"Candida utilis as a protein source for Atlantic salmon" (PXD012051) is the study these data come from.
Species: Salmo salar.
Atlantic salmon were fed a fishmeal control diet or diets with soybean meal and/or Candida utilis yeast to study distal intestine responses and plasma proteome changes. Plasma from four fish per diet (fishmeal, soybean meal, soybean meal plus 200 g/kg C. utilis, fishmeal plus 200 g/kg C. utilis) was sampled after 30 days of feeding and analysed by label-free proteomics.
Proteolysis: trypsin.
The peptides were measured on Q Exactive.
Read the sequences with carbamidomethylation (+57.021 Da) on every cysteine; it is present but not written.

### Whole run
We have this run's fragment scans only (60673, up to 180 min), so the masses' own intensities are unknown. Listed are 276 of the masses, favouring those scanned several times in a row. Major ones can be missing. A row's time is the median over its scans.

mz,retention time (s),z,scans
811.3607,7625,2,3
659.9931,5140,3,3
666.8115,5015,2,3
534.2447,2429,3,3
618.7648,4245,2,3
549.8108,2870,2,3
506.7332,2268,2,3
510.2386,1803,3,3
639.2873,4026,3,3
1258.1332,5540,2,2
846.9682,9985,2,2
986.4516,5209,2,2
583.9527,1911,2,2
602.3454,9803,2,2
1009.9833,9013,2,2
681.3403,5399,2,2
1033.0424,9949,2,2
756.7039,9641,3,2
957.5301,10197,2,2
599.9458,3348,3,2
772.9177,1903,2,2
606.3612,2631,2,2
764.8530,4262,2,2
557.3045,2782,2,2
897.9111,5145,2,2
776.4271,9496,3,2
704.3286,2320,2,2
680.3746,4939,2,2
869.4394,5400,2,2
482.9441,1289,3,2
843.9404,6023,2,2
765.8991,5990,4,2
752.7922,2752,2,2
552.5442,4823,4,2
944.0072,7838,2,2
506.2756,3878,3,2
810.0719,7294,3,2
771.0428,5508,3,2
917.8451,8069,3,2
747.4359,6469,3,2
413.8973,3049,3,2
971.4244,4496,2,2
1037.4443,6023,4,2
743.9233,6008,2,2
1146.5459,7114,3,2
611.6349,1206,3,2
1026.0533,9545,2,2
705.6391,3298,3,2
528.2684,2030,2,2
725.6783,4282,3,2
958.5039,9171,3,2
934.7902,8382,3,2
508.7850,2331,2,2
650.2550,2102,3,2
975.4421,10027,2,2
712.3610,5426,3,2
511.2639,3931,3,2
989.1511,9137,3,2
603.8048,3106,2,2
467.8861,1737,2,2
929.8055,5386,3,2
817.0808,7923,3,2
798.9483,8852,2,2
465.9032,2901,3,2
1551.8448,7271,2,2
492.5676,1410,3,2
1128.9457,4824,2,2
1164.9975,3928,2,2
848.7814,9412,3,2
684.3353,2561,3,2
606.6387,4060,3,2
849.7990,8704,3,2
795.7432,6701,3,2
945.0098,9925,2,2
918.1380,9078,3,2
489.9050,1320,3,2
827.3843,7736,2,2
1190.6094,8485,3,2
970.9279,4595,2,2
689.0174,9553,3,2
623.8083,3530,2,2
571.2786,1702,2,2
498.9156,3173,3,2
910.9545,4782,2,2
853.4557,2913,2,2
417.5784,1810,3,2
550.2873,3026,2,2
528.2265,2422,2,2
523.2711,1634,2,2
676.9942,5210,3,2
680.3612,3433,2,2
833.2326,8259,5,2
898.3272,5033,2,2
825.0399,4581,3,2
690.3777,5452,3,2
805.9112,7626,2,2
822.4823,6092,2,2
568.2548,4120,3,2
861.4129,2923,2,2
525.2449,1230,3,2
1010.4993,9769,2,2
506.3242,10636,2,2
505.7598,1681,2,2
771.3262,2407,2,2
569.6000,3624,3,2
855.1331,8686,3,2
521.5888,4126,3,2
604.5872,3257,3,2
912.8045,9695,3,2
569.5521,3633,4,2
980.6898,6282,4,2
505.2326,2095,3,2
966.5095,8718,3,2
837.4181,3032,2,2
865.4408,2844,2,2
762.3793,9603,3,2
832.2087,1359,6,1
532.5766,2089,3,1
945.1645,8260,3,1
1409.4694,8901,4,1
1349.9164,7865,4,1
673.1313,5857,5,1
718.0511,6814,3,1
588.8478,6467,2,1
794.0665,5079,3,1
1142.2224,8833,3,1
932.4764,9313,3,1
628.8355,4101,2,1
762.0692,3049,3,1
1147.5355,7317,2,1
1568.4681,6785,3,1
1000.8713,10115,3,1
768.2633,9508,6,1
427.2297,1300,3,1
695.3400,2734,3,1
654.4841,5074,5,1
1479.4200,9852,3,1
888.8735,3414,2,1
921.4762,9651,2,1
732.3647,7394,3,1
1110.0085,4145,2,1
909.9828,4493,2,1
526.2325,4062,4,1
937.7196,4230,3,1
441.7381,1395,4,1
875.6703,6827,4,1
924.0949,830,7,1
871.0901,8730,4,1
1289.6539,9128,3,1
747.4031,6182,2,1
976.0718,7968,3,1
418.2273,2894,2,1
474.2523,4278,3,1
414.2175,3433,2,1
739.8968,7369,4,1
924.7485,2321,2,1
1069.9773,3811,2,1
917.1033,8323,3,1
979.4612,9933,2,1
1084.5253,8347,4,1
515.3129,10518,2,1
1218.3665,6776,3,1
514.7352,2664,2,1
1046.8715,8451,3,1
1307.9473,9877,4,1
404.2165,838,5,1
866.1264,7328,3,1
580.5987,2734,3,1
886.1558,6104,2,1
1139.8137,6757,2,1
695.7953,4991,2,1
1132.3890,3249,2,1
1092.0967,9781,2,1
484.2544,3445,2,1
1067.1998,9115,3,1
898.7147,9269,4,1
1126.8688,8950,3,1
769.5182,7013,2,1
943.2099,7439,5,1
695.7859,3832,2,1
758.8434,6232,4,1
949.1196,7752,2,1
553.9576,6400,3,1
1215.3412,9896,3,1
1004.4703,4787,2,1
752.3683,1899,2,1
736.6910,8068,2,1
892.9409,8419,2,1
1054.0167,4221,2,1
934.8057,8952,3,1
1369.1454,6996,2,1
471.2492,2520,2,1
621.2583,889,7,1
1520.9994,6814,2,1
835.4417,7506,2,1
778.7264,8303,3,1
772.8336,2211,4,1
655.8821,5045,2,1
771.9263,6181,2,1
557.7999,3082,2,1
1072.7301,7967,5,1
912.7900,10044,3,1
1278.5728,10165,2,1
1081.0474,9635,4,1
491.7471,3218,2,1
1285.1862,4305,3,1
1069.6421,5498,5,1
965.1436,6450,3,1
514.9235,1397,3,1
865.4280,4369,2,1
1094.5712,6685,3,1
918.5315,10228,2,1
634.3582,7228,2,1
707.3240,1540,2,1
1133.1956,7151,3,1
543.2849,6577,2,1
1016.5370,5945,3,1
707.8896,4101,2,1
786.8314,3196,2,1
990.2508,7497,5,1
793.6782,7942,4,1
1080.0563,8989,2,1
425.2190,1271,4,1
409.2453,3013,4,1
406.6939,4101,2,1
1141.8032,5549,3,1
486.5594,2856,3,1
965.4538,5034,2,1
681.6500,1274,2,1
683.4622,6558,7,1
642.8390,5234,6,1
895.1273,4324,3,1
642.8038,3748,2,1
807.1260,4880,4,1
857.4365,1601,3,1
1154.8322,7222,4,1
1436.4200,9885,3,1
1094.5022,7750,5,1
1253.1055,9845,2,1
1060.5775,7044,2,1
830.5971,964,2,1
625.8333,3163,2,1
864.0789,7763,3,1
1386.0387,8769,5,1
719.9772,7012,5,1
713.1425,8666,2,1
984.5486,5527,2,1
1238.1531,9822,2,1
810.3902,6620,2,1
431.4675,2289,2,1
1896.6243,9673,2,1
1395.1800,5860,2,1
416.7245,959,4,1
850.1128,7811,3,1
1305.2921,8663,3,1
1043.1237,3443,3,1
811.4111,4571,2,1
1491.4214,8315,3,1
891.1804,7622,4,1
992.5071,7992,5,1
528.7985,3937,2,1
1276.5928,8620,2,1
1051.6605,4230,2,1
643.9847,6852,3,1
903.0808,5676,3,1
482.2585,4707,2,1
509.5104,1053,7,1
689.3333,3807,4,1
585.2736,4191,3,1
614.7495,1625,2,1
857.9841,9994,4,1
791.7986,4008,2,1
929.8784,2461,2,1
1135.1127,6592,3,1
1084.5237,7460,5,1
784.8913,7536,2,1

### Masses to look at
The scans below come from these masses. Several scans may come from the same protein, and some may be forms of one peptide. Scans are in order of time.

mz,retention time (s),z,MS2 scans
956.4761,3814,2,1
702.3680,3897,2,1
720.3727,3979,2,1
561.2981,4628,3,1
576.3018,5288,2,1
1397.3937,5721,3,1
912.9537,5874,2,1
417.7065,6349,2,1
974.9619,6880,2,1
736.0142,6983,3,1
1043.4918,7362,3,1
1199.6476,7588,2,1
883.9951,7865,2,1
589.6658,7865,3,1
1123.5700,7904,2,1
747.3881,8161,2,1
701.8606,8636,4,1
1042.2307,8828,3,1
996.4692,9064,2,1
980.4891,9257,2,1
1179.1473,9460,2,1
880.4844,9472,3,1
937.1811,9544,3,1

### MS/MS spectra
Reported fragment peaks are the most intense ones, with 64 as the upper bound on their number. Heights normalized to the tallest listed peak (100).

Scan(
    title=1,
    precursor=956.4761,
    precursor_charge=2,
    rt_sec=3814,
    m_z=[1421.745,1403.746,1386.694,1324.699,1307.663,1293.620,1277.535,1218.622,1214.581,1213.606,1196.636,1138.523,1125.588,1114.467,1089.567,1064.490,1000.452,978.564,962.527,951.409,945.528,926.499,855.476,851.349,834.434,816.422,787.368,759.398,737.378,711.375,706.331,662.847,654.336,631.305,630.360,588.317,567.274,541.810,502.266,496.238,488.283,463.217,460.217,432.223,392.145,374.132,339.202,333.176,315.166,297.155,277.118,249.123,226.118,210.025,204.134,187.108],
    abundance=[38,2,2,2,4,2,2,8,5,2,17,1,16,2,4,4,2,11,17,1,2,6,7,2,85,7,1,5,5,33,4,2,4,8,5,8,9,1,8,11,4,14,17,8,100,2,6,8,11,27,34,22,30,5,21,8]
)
Assignment: FEDVPQAYKPGIAYEGK
Confidence: almost certain
Annotated peaks:
y(2)-NH3 187.11
y(2) 204.13
internal PQ 226.12
a(2) 249.12
b(2) 277.12
internal PQA 297.16
y(3)-H2O 315.17
y(3) 333.18
internal PGIA 339.20
b(3)-H2O 374.13
b(3) 392.15
internal PQAY 460.22
y(4) 496.24
internal PGIAY 502.27
y(5) 567.27
internal PQAYK 588.32
internal PGIAYE 631.31
y(12)-NH3++ 654.34
y(12)++ 662.85
y(13)++ 711.38
y(7) 737.38
b(7) 787.37
y(8)-H2O 816.42
y(8) 834.43
y(9) 962.53
y(10) 1125.59
y(11) 1196.64
b(11)-H2O 1214.58
y(12)-NH3 1307.66
y(12) 1324.70
y(13)-H2O 1403.75
y(13) 1421.75

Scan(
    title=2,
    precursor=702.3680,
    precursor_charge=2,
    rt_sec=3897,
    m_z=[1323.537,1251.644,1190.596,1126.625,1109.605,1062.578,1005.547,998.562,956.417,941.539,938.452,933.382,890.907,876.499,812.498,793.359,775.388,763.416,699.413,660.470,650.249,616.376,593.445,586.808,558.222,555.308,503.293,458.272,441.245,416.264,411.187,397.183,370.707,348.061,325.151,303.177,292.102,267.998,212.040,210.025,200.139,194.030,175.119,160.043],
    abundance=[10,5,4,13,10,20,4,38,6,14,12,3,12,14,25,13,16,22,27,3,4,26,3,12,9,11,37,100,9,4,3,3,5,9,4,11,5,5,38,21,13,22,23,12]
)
Assignment: VNQGELM[Oxidation]LSLQR
Confidence: almost certain
Annotated peaks:
y(1) 175.12
y(2) 303.18
b(3)-NH3 325.15
y(3) 416.26
y(4) 503.29
y(10)-H2O++ 586.81
y(5) 616.38
y(6)-CH4SO 699.41
y(6) 763.42
y(7)-CH4SO 812.50
y(7) 876.50
y(8)-CH4SO 941.54
y(9)-CH4SO 998.56
y(8) 1005.55
y(9) 1062.58
y(10)-CH4SO 1126.63

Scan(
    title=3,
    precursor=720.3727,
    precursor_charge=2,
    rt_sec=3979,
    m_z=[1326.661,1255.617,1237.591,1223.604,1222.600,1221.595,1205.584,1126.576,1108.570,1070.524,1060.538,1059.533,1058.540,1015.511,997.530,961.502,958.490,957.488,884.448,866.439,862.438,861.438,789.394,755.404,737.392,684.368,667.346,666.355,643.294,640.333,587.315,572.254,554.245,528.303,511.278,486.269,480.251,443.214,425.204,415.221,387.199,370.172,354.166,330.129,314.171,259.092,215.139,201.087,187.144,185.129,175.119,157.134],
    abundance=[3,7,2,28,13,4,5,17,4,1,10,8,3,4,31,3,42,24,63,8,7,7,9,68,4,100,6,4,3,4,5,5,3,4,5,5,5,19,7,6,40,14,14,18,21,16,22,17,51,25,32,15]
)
Assignment: LAEELEAPTVPDR
Confidence: almost certain
Annotated peaks:
a(2) 157.13
y(1) 175.12
b(2) 185.13
internal AE 201.09
internal EE 259.09
b(3) 314.17
internal AEE 330.13
y(3)-NH3 370.17
y(3) 387.20
a(4) 415.22
b(4)-H2O 425.20
b(4) 443.21
y(4) 486.27
y(5) 587.32
y(6)-H2O 666.36
y(6)-NH3 667.35
y(6) 684.37
y(7)-H2O 737.39
y(7) 755.40
y(8)-H2O 866.44
y(8) 884.45
y(9) 997.53
y(10)-H2O 1108.57
y(10) 1126.58
y(11) 1255.62
y(12) 1326.66

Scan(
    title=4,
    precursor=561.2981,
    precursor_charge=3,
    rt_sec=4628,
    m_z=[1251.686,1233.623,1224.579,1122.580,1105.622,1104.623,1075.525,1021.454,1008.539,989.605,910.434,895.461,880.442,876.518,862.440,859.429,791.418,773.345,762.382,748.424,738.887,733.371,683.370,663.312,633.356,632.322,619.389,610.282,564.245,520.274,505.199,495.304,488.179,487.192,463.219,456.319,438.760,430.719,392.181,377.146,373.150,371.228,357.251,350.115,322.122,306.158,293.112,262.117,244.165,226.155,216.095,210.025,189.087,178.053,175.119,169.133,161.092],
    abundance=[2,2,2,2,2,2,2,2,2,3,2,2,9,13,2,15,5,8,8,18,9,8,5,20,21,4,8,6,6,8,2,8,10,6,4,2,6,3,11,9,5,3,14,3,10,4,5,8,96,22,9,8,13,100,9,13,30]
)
Assignment: TSQNFDIKEYVLPK
Confidence: almost certain
Annotated peaks:
a(2) 161.09
b(2) 189.09
y(2)-H2O 226.16
y(2) 244.17
internal NF 262.12
internal EY 293.11
y(3) 357.25
internal IKE 371.23
internal NFD 377.15
internal EYV 392.18
y(7)++ 438.76
y(4) 456.32
y(8)++ 495.30
internal KEYV 520.27
y(5) 619.39
b(11)++ 663.31
y(11)++ 683.37
y(12)-NH3++ 738.89
y(6) 748.42
y(7) 876.52
y(8) 989.61
y(9) 1104.62
y(9) iso1 1105.62
y(10) 1251.69

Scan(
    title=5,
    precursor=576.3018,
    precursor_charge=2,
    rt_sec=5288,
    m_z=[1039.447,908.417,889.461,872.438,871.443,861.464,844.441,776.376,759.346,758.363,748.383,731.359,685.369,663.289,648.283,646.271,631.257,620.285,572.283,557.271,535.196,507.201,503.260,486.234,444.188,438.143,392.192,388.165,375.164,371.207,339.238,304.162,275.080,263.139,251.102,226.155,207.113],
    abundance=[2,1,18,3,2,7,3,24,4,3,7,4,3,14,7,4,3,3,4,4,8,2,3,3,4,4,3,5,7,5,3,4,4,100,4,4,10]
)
Assignment: KPYNCIIPF
Confidence: almost certain
Annotated peaks:
b(2) 226.16
y(2) 263.14
internal NC 275.08
b(3)-H2O 371.21
internal PYN 375.16
internal NCI 388.17
internal YNC 438.14
b(4)-NH3 486.23
b(4) 503.26
internal PYNC 535.20
b(5)-NH3 646.27
internal PYNCI 648.28
b(5) 663.29
a(6) 748.38
b(6)-H2O 758.36
b(6)-NH3 759.35
b(6) 776.38
a(7) 861.46
b(7)-H2O 871.44
b(7)-NH3 872.44
b(7) 889.46

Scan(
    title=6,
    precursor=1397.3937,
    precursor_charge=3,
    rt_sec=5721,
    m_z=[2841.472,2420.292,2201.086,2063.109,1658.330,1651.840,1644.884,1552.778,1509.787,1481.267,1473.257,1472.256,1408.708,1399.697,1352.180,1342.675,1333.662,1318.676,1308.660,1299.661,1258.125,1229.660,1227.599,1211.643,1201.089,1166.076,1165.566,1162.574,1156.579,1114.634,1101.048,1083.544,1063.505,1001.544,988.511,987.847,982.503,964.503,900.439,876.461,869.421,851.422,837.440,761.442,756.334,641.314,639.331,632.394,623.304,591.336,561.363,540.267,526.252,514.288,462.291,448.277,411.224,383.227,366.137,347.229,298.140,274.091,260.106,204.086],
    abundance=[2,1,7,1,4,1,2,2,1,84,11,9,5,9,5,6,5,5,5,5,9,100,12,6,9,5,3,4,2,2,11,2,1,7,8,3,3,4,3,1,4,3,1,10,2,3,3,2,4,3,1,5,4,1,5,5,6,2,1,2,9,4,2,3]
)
Assignment: VNQGELMLSLQRM[Oxidation]PELTPFAQVVVYTVLPDGEAVADSR at M+1
Confidence: less likely
Runners-up: VNQGELM[Oxidation]LSLQRMPELTPFAQVVVYTVLPDGEAVADSR at M+1 [less likely]
Annotated peaks (first sequence):
b(6)-H2O 623.30
b(6) 641.31
b(19)++ 1101.05
b(23)++ 1299.66
b(26)-H2O++ 1472.26
y(28)++ 1552.78
b(19) 2201.09

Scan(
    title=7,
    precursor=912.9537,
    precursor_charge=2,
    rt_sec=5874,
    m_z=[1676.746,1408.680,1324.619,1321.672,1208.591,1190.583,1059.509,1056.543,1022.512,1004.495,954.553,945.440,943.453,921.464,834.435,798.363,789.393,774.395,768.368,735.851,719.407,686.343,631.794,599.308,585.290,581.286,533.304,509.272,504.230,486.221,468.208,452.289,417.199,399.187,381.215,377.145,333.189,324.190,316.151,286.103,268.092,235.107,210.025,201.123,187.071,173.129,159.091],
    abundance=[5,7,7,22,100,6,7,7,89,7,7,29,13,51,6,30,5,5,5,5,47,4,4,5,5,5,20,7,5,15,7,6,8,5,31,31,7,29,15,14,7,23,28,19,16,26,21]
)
Assignment: SLDTSLWTSDSVSLSAR
Confidence: almost certain
Annotated peaks:
imm(W) 159.09
a(2) 173.13
b(2) 201.12
b(3) 316.15
y(3) 333.19
b(4)-H2O 399.19
b(4) 417.20
b(5)-H2O 486.22
b(5) 504.23
y(5) 533.30
b(6)-H2O 599.31
y(7) 719.41
y(8) 834.44
y(9) 921.46
y(10)-H2O 1004.50
y(10) 1022.51
y(11)-H2O 1190.58
y(11) 1208.59
y(12) 1321.67

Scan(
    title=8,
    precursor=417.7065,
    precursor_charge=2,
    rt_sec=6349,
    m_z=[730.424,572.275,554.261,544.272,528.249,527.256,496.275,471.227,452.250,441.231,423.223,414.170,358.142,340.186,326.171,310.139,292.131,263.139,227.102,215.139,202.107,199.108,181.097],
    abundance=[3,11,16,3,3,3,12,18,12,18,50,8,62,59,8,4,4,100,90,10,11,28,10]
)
Assignment: MPELTPF
Confidence: highly likely
Annotated peaks:
y(2) 263.14
internal PEL 340.19
b(3) 358.14
internal PELT 441.23
b(4) 471.23
b(5)-H2O 554.26
b(5) 572.28

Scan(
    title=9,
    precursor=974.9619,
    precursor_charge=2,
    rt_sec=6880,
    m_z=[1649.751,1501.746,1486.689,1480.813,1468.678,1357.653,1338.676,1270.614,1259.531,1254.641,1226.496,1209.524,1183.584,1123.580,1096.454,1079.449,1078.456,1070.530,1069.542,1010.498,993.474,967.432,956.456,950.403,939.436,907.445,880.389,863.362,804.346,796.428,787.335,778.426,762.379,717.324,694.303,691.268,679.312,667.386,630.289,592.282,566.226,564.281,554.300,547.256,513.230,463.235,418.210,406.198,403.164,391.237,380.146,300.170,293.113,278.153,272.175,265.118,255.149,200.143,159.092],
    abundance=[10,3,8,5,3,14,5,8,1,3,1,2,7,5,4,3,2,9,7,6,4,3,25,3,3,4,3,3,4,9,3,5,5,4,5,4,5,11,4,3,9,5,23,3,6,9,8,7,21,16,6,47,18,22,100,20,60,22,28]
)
Assignment: WLYESSNICELYLMK
Confidence: almost certain
Annotated peaks:
imm(W) 159.09
internal YE-CO 265.12
a(2) 272.18
y(2) 278.15
internal YE 293.11
b(2) 300.17
internal YES 380.15
y(3) 391.24
internal ICE 403.16
internal LYE 406.20
b(3) 463.24
y(4) 554.30
a(4) 564.28
internal CELY 566.23
b(4) 592.28
y(5) 667.39
b(5) 679.31
y(6) 796.43
b(7)-NH3 863.36
b(7) 880.39
y(7)-NH3 939.44
y(7) 956.46
b(8) 993.47
y(8) 1069.54
y(9) 1183.58
y(10) 1270.61
y(11) 1357.65
y(12)-H2O 1468.68
y(12) 1486.69
y(13) 1649.75

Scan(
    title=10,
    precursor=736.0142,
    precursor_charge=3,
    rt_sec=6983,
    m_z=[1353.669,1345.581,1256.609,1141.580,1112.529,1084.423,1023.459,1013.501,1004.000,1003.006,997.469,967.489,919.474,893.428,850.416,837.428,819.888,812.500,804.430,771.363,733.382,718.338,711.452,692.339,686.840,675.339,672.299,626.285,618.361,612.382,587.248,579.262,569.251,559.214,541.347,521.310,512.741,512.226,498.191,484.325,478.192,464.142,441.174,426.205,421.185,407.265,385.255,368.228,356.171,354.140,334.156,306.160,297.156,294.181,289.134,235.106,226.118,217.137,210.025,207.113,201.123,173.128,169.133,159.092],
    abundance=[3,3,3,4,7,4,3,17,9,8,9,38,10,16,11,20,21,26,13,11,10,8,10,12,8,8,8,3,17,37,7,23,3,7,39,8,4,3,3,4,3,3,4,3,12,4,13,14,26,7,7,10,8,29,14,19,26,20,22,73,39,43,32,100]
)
Assignment: SFWFGPNNDKN[Deamidated]DVYNIFK
Confidence: highly likely
Annotated peaks:
imm(W) 159.09
a(2) 207.11
b(2) 235.11
y(2) 294.18
y(3) 407.27
b(3) 421.19
internal PNND 441.17
y(4) 521.31
y(14)++ 819.89
y(15)++ 893.43
y(8) 1013.50
y(9) 1141.58
y(10) 1256.61

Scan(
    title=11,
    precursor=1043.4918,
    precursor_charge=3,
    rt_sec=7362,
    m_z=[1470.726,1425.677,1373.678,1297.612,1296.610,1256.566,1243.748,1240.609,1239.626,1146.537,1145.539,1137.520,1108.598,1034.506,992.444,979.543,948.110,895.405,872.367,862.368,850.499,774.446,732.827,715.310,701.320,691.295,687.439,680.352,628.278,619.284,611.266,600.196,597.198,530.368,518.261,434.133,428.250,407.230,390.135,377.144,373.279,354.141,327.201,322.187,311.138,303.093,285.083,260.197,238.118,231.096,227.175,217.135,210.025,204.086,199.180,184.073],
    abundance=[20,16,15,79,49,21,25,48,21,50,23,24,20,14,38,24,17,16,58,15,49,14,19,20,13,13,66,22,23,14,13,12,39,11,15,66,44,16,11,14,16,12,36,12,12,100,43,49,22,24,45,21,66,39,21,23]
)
Assignment: FGLNESKFDDFEVETEMEEYGTGVILK at M+2
Confidence: highly likely
Annotated peaks:
y(2) 260.20
y(3) 373.28
y(7) 687.44
b(12)++ 715.31
y(8) 850.50
y(9) 979.54
y(10) 1108.60
y(11) 1239.63

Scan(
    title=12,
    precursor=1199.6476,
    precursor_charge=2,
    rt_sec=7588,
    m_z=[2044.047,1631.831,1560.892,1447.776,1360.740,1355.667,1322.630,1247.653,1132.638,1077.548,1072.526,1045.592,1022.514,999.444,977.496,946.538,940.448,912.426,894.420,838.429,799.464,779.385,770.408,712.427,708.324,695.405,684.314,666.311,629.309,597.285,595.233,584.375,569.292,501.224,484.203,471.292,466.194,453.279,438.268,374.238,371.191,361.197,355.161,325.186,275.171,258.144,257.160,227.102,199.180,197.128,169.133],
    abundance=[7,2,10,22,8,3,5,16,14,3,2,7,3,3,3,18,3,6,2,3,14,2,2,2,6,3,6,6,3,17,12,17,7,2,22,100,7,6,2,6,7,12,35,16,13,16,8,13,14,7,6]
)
Assignment: LLQPEQELSLDSVFSQLPVQK
Confidence: almost certain
Annotated peaks:
internal PV-CO 169.13
internal PV 197.13
a(2) 199.18
internal PE 227.10
y(2)-H2O 257.16
y(2)-NH3 258.14
y(2) 275.17
internal PVQ 325.19
internal QPE 355.16
internal QEL 371.19
y(3) 374.24
internal QLPV 438.27
y(4)-H2O 453.28
y(4) 471.29
internal PEQE 484.20
y(5) 584.38
internal PEQEL 597.29
internal PEQELS 684.31
y(6)-NH3 695.41
y(6) 712.43
y(7) 799.46
b(7) 838.43
y(8) 946.54
y(18)++ 1022.51
y(9) 1045.59
y(19)-H2O++ 1077.55
y(10) 1132.64
y(11) 1247.65
y(12) 1360.74
y(13) 1447.78
y(18) 2044.05

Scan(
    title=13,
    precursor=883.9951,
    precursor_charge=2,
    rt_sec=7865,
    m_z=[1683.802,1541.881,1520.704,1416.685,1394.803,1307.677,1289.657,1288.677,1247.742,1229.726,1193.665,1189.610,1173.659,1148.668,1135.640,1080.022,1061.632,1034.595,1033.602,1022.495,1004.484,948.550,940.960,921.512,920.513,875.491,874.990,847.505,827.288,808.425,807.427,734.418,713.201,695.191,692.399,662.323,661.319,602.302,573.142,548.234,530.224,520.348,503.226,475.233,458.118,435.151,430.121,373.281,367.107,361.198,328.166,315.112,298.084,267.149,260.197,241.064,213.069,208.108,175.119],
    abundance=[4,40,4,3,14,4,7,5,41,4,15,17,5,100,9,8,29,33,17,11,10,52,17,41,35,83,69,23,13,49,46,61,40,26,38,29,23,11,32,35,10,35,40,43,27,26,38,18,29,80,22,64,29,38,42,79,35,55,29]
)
Assignment: QPFFVSLTLPYSVIR
Confidence: almost certain
Annotated peaks:
y(1) 175.12
b(2)-H2O 208.11
b(4)-NH3 503.23
b(5)-NH3 602.30
y(6) 734.42
y(7) 847.51
precursor-H2O++ 874.99
precursor-NH3++ 875.49
y(8) 948.55
y(9) 1061.63
y(10) 1148.67
y(11)-H2O 1229.73
y(11) 1247.74
y(12) 1394.80
y(13) 1541.88

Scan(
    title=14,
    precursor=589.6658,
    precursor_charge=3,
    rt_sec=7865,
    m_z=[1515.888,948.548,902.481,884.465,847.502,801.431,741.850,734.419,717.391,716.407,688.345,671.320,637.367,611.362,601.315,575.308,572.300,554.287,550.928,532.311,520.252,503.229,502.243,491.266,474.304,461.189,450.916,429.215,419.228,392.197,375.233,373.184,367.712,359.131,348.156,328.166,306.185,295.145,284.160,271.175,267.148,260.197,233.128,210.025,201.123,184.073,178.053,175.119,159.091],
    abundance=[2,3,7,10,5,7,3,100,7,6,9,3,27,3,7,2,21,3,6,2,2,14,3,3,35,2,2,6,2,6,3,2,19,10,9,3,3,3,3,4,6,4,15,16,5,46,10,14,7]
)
The same neutral mass as scan 13, in a different charge state and at about the same time. Recurring here: scan 13's y(1), y(6), y(7) and y(8).
Assignment: QPFFVSLTLPYSVIR
Confidence: almost certain
Annotated peaks:
y(1) 175.12
internal SL 201.12
internal FF-CO 267.15
y(2)-NH3 271.18
internal FF 295.15
internal PYS 348.16
y(6)++ 367.71
b(3) 373.18
internal PFF 392.20
y(4) 474.30
internal PFFV 491.27
b(4)-H2O 502.24
b(4)-NH3 503.23
b(4) 520.25
b(5)-H2O 601.32
y(5) 637.37
b(6)-H2O 688.35
y(6)-H2O 716.41
y(6)-NH3 717.39
y(6) 734.42
b(7)-H2O 801.43
y(7) 847.50
b(8)-H2O 902.48
y(8) 948.55

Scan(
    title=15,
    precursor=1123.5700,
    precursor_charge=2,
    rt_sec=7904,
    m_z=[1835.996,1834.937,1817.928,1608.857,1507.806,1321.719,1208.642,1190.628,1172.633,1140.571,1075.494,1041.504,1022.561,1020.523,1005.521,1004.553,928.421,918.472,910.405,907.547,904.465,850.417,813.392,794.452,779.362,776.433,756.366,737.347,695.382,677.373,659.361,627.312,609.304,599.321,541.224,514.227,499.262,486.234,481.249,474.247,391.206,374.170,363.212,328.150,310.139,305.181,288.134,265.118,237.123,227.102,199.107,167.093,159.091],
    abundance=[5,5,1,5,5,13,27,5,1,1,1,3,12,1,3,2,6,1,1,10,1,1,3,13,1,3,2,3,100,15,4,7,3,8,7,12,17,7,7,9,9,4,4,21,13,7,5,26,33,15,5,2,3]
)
Assignment: TYFPETWIWDLVPVGHTGK
Confidence: almost certain
Annotated peaks:
imm(W) 159.09
internal PE-CO 199.11
internal PE 227.10
a(2) 237.12
b(2) 265.12
internal TW 288.13
y(3) 305.18
internal PET-H2O 310.14
internal PET 328.15
internal FPE 374.17
internal PVGH 391.21
y(5)-H2O 481.25
y(5) 499.26
internal PETW 514.23
internal PETWI 627.31
y(7)-H2O 677.37
y(7) 695.38
y(8)-H2O 776.43
y(8) 794.45
internal PETWIW 813.39
y(10)-H2O 1004.55
y(10) 1022.56
b(18)-H2O++ 1041.50
y(11)-H2O 1190.63
y(11) 1208.64
y(12) 1321.72
y(13) 1507.81
y(14) 1608.86
y(16)-NH3 1817.93
y(16) 1834.94

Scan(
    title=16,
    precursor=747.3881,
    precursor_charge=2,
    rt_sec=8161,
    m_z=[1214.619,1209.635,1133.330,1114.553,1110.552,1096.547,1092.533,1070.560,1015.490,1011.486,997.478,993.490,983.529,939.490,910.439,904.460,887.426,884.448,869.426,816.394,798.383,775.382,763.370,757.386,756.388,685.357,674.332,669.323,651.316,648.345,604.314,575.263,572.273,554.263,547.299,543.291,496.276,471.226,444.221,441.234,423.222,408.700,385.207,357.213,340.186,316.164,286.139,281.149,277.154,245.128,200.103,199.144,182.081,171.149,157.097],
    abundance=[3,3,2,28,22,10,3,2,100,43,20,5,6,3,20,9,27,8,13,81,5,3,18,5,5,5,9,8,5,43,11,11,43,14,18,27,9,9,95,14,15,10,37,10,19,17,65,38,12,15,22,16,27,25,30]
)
Assignment: MPELTPFAQVVVY
Confidence: almost certain
Annotated peaks:
y(1) 182.08
y(2) 281.15
internal PFA 316.16
internal PEL 340.19
internal PELT 441.23
internal PFAQ 444.22
b(4) 471.23
internal PFAQV 543.29
b(5)-H2O 554.26
b(5) 572.27
b(6)-H2O 651.32
b(6) 669.32
internal PELTPF 685.36
b(7)-H2O 798.38
b(7) 816.39
b(8)-H2O 869.43
b(8) 887.43
b(9)-H2O 997.48
b(9) 1015.49
b(10)-H2O 1096.55
b(10) 1114.55

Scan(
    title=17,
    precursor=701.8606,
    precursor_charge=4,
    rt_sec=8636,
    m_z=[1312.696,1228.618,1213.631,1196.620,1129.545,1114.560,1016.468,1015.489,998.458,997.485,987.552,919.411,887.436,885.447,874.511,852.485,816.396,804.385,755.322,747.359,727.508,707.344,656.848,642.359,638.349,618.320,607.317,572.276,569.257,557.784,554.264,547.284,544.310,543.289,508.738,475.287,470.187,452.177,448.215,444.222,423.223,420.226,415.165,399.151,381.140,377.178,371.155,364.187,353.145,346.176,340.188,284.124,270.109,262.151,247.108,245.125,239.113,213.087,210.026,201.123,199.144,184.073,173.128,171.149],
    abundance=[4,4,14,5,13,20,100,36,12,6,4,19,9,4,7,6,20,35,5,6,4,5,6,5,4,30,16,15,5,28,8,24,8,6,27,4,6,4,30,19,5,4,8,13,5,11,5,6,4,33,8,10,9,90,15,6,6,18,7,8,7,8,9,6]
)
Against scan 16, the neutral mass is about 1310.65 Da heavier. Recurring here: scan 16's b(5), b(7), b(8), b(9) and b(10).
Assignment: MPELTPFAQVVVYTVLPDGEAVADSR
Confidence: highly likely
Annotated peaks:
internal VV-CO 171.15
internal TV-CO 173.13
internal VV 199.14
internal TV 201.12
internal PD 213.09
y(2)-NH3 245.13
y(2) 262.15
internal PDG 270.11
internal PEL 340.19
internal TPF 346.18
internal VYT 364.19
y(3) 377.18
internal PDGE 399.15
internal PFAQ 444.22
y(4) 448.22
internal PDGEA 470.19
y(10)++ 508.74
internal PFAQV 543.29
y(5) 547.28
b(5)-H2O 554.26
internal PDGEAV 569.26
b(5) 572.28
y(6) 618.32
internal PFAQVV 642.36
y(7) 747.36
y(8) 804.39
b(7) 816.40
b(8) 887.44
y(9) 919.41
b(9)-H2O 997.49
b(9)-NH3 998.46
b(9) 1015.49
y(10) 1016.47
b(10) 1114.56
y(11) 1129.55
b(11) 1213.63
y(12) 1228.62
b(12) 1312.70

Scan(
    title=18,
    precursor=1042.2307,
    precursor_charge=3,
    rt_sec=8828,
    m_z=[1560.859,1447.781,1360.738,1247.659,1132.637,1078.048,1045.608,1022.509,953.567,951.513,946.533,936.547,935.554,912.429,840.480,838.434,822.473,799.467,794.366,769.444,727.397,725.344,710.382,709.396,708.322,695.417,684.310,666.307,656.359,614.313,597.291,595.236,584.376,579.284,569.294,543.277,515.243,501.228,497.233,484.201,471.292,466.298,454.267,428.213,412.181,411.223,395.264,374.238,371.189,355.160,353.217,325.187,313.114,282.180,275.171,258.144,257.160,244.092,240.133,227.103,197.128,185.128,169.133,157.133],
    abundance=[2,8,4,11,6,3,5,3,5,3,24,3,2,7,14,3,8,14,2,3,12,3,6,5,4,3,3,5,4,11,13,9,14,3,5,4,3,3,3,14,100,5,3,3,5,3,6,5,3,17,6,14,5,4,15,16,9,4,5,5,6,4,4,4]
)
Compared with scan 12, this peptide measures about 726.39 Da heavier. The peaks in common include that scan's y(5), y(7), y(8), y(9), y(10), y(11), y(12) and y(13).
Assignment: AIDQSVLLLQPEQELSLDSVFSQLPVQK
Confidence: almost certain
Annotated peaks:
a(2) 157.13
internal PV-CO 169.13
b(2) 185.13
internal PV 197.13
internal PE 227.10
internal DQ 244.09
y(2)-H2O 257.16
y(2)-NH3 258.14
y(2) 275.17
internal PVQ 325.19
internal QPE 355.16
internal QEL 371.19
y(3) 374.24
b(4) 428.21
y(4)-NH3 454.27
y(4) 471.29
internal PEQE 484.20
b(5)-H2O 497.23
b(5) 515.24
y(5) 584.38
b(6)-NH3 597.29
b(6) 614.31
b(7) 727.40
y(7) 799.47
b(8)-H2O 822.47
b(8) 840.48
b(9)-H2O 935.55
y(8) 946.53
b(9) 953.57
y(9) 1045.61
y(19)-NH3++ 1078.05
y(10) 1132.64
y(11) 1247.66
y(12) 1360.74
y(13) 1447.78
y(14) 1560.86

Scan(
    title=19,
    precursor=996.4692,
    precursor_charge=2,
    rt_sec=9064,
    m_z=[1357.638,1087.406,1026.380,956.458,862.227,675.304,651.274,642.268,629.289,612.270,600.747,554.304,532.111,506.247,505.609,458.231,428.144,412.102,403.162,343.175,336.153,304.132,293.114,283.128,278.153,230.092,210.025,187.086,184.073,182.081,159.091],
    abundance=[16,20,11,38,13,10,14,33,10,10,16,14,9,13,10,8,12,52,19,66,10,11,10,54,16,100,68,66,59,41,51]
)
Relative to scan 9, this peptide measures about 43.01 Da heavier. The peaks in common include that scan's y(2), y(4), y(7) and y(11). Shifted by that mass: scan 9's b(3) to 506.25.
Assignment: [Carbamyl]-WLYESSNICELYLMK
Confidence: highly likely
Annotated peaks:
imm(W) 159.09
b(1) 230.09
y(2) 278.15
b(2) 343.18
internal ICE 403.16
b(3) 506.25
y(4) 554.30
y(7) 956.46
y(11) 1357.64

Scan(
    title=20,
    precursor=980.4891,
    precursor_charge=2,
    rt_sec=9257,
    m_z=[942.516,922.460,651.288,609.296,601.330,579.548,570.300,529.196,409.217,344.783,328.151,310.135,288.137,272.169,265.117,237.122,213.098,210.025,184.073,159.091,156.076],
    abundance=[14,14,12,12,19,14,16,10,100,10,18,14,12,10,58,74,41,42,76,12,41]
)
Against scan 15, this peptide measures about 286.16 Da lighter. Recurring here: that scan's b(2). Moved by the same mass: that scan's y(5) to 213.10 (y(2) here), y(7) to 409.22 (y(4) here).
Assignment: TYFPETWIWDLVPVGH
Confidence: more likely than not
Annotated peaks:
y(1) 156.08
imm(W) 159.09
y(2) 213.10
a(2) 237.12
b(2) 265.12
internal PET 328.15
y(4) 409.22

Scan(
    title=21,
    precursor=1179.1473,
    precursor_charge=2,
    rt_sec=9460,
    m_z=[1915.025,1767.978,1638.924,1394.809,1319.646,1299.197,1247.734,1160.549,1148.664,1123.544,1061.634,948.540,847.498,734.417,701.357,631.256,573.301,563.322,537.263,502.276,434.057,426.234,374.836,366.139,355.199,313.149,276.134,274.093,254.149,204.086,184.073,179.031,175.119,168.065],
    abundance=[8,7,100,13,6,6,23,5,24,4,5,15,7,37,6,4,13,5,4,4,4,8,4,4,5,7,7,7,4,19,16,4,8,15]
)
Against scan 13, this peptide measures about 590.30 Da heavier. Recurring here: that scan's y(1), y(6), y(7), y(8), y(9), y(10), y(11) and y(12).
Assignment: TGLTAFQPFFVSLTLPYSVIR
Confidence: highly likely
Annotated peaks:
y(1) 175.12
b(3)-H2O 254.15
internal FQ 276.13
b(4)-H2O 355.20
b(5)-H2O 426.23
b(6)-H2O 573.30
b(7)-H2O 701.36
y(6) 734.42
y(7) 847.50
y(8) 948.54
y(9) 1061.63
y(10) 1148.66
y(11) 1247.73
y(12) 1394.81
y(14) 1638.92

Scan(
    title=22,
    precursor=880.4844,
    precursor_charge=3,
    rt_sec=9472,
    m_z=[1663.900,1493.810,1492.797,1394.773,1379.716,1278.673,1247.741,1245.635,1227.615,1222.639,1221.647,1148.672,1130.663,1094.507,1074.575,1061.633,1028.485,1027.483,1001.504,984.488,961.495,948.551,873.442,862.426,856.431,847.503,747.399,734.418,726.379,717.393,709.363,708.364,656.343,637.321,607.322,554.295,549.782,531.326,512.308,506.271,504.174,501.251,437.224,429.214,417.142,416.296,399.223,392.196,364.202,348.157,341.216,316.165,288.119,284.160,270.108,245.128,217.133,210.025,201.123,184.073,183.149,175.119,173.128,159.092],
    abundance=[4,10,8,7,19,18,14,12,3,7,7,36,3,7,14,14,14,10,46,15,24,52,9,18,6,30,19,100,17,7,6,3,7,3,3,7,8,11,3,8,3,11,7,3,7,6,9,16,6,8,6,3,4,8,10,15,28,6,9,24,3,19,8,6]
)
Against scan 21, this peptide measures about 282.15 Da heavier. Shared peaks include that scan's y(1), y(6), y(7), y(8), y(9), y(10) and y(11).
Assignment: APNTGLTAFQPFFVSLTLPYSVIR
Confidence: almost certain
Annotated peaks:
internal SL-CO 173.13
y(1) 175.12
internal SL 201.12
internal PF-CO 217.13
internal PF 245.13
internal PYS 348.16
internal PFF 392.20
y(9)++ 531.33
b(6) 554.30
b(8)-H2O 708.36
y(6)-NH3 717.39
b(8) 726.38
y(6) 734.42
y(7) 847.50
b(9) 873.44
y(8) 948.55
b(10)-NH3 984.49
b(10) 1001.50
y(9) 1061.63
y(10)-H2O 1130.66
y(10) 1148.67
b(12)-H2O 1227.62
b(12) 1245.64
y(11) 1247.74

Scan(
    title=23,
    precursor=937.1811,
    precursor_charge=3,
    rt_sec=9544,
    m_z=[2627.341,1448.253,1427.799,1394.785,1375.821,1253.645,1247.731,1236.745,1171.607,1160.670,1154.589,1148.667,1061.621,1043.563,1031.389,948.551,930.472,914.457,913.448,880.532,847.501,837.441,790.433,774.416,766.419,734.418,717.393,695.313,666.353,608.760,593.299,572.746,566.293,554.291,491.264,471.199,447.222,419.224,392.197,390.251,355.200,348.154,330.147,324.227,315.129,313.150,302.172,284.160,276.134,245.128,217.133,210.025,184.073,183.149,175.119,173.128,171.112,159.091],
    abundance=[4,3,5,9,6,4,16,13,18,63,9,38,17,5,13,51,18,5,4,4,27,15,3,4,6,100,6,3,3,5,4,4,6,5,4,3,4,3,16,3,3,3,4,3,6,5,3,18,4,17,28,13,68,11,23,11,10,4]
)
Relative to scan 22, this peptide measures about 170.09 Da heavier. Shared peaks include scan 22's y(1), y(6), y(7), y(8), y(10) and y(11). Shifted by that mass: scan 22's b(10) to 1171.61 (b(12) here).
Assignment: GLAPNTGLTAFQPFFVSLTLPYSVIR
Confidence: highly likely
Annotated peaks:
b(2) 171.11
y(1) 175.12
internal PF-CO 217.13
internal PF 245.13
internal FQ 276.13
internal SLT-H2O 284.16
internal SLT 302.17
internal PNT 313.15
internal PYS 348.15
internal PFF 392.20
internal PYSV 447.22
internal PFFV 491.26
b(6) 554.29
b(7)-H2O 593.30
y(6)-NH3 717.39
y(6) 734.42
y(7) 847.50
y(8) 948.55
y(10) 1148.67
b(12)-NH3 1154.59
b(12) 1171.61
y(11) 1247.73

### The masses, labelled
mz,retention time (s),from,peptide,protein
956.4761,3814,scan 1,FEDVPQAYKPGIAYEGK,Alpha-2-macroglobulin isoform X1 (A0ABM3FAX4)
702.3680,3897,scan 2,VNQGELM[Oxidation]LSLQR,Alpha-2-macroglobulin isoform X1 (A0ABM3FAX4)
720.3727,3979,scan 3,LAEELEAPTVPDR,Alpha-2-macroglobulin isoform X1 (A0ABM3FAX4)
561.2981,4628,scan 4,TSQNFDIKEYVLPK,Alpha-2-macroglobulin isoform X1 (A0ABM3FAX4)
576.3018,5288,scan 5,KPYNCIIPF,Alpha-2-macroglobulin isoform X1 (A0ABM3FAX4)
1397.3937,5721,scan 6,VNQGELMLSLQRM[Oxidation]PELTPFAQVVVYTVLPDGEAVADSR at M+1 (only a guess),"Alpha-2-macroglobulin isoform X1 (A0ABM3FAX4), if the peptide is right"
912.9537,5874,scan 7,SLDTSLWTSDSVSLSAR,Alpha-2-macroglobulin isoform X1 (A0ABM3FAX4)
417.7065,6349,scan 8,MPELTPF,Alpha-2-macroglobulin isoform X1 (A0ABM3FAX4)
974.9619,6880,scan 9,WLYESSNICELYLMK,Alpha-2-macroglobulin isoform X1 (A0ABM3FAX4)
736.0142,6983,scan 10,SFWFGPNNDKN[Deamidated]DVYNIFK,Alpha-2-macroglobulin isoform X1 (A0ABM3FAX4)
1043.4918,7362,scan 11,FGLNESKFDDFEVETEMEEYGTGVILK at M+2,Alpha-2-macroglobulin isoform X1 (A0ABM3FAX4)
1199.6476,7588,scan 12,LLQPEQELSLDSVFSQLPVQK,Alpha-2-macroglobulin isoform X1 (A0ABM3FAX4)
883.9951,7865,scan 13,QPFFVSLTLPYSVIR,Alpha-2-macroglobulin isoform X1 (A0ABM3FAX4)
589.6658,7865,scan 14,QPFFVSLTLPYSVIR,Alpha-2-macroglobulin isoform X1 (A0ABM3FAX4)
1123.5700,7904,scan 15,TYFPETWIWDLVPVGHTGK,Alpha-2-macroglobulin isoform X1 (A0ABM3FAX4)
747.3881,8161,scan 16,MPELTPFAQVVVY,Alpha-2-macroglobulin isoform X1 (A0ABM3FAX4)
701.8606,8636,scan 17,MPELTPFAQVVVYTVLPDGEAVADSR,Alpha-2-macroglobulin isoform X1 (A0ABM3FAX4)
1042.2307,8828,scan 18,AIDQSVLLLQPEQELSLDSVFSQLPVQK,Alpha-2-macroglobulin isoform X1 (A0ABM3FAX4)
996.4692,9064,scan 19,[Carbamyl]-WLYESSNICELYLMK,Alpha-2-macroglobulin isoform X1 (A0ABM3FAX4)
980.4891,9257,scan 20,TYFPETWIWDLVPVGH (uncertain),"Alpha-2-macroglobulin isoform X1 (A0ABM3FAX4), if the peptide is right"
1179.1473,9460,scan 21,TGLTAFQPFFVSLTLPYSVIR,Alpha-2-macroglobulin isoform X1 (A0ABM3FAX4)
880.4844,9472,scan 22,APNTGLTAFQPFFVSLTLPYSVIR,Alpha-2-macroglobulin isoform X1 (A0ABM3FAX4)
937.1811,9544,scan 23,GLAPNTGLTAFQPFFVSLTLPYSVIR,Alpha-2-macroglobulin isoform X1 (A0ABM3FAX4)

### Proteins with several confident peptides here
- Scans 1, 2, 3, 4, 5, 7, 8, 9, 10, 11, 12, 13, 14, 15, 16, 17, 18, 19, 21, 22 and 23: 19 peptides of Alpha-2-macroglobulin isoform X1 (LOC106612540, A0ABM3FAX4). These scans cover residues 219-232, 281-295, 311-337, 353-369, 411-427, 526-563, 606-633, 670-682, 686-703, 717-725, 773-791 and 818-843 of its 1496 residues. Scans 6 and 20 may belong here too.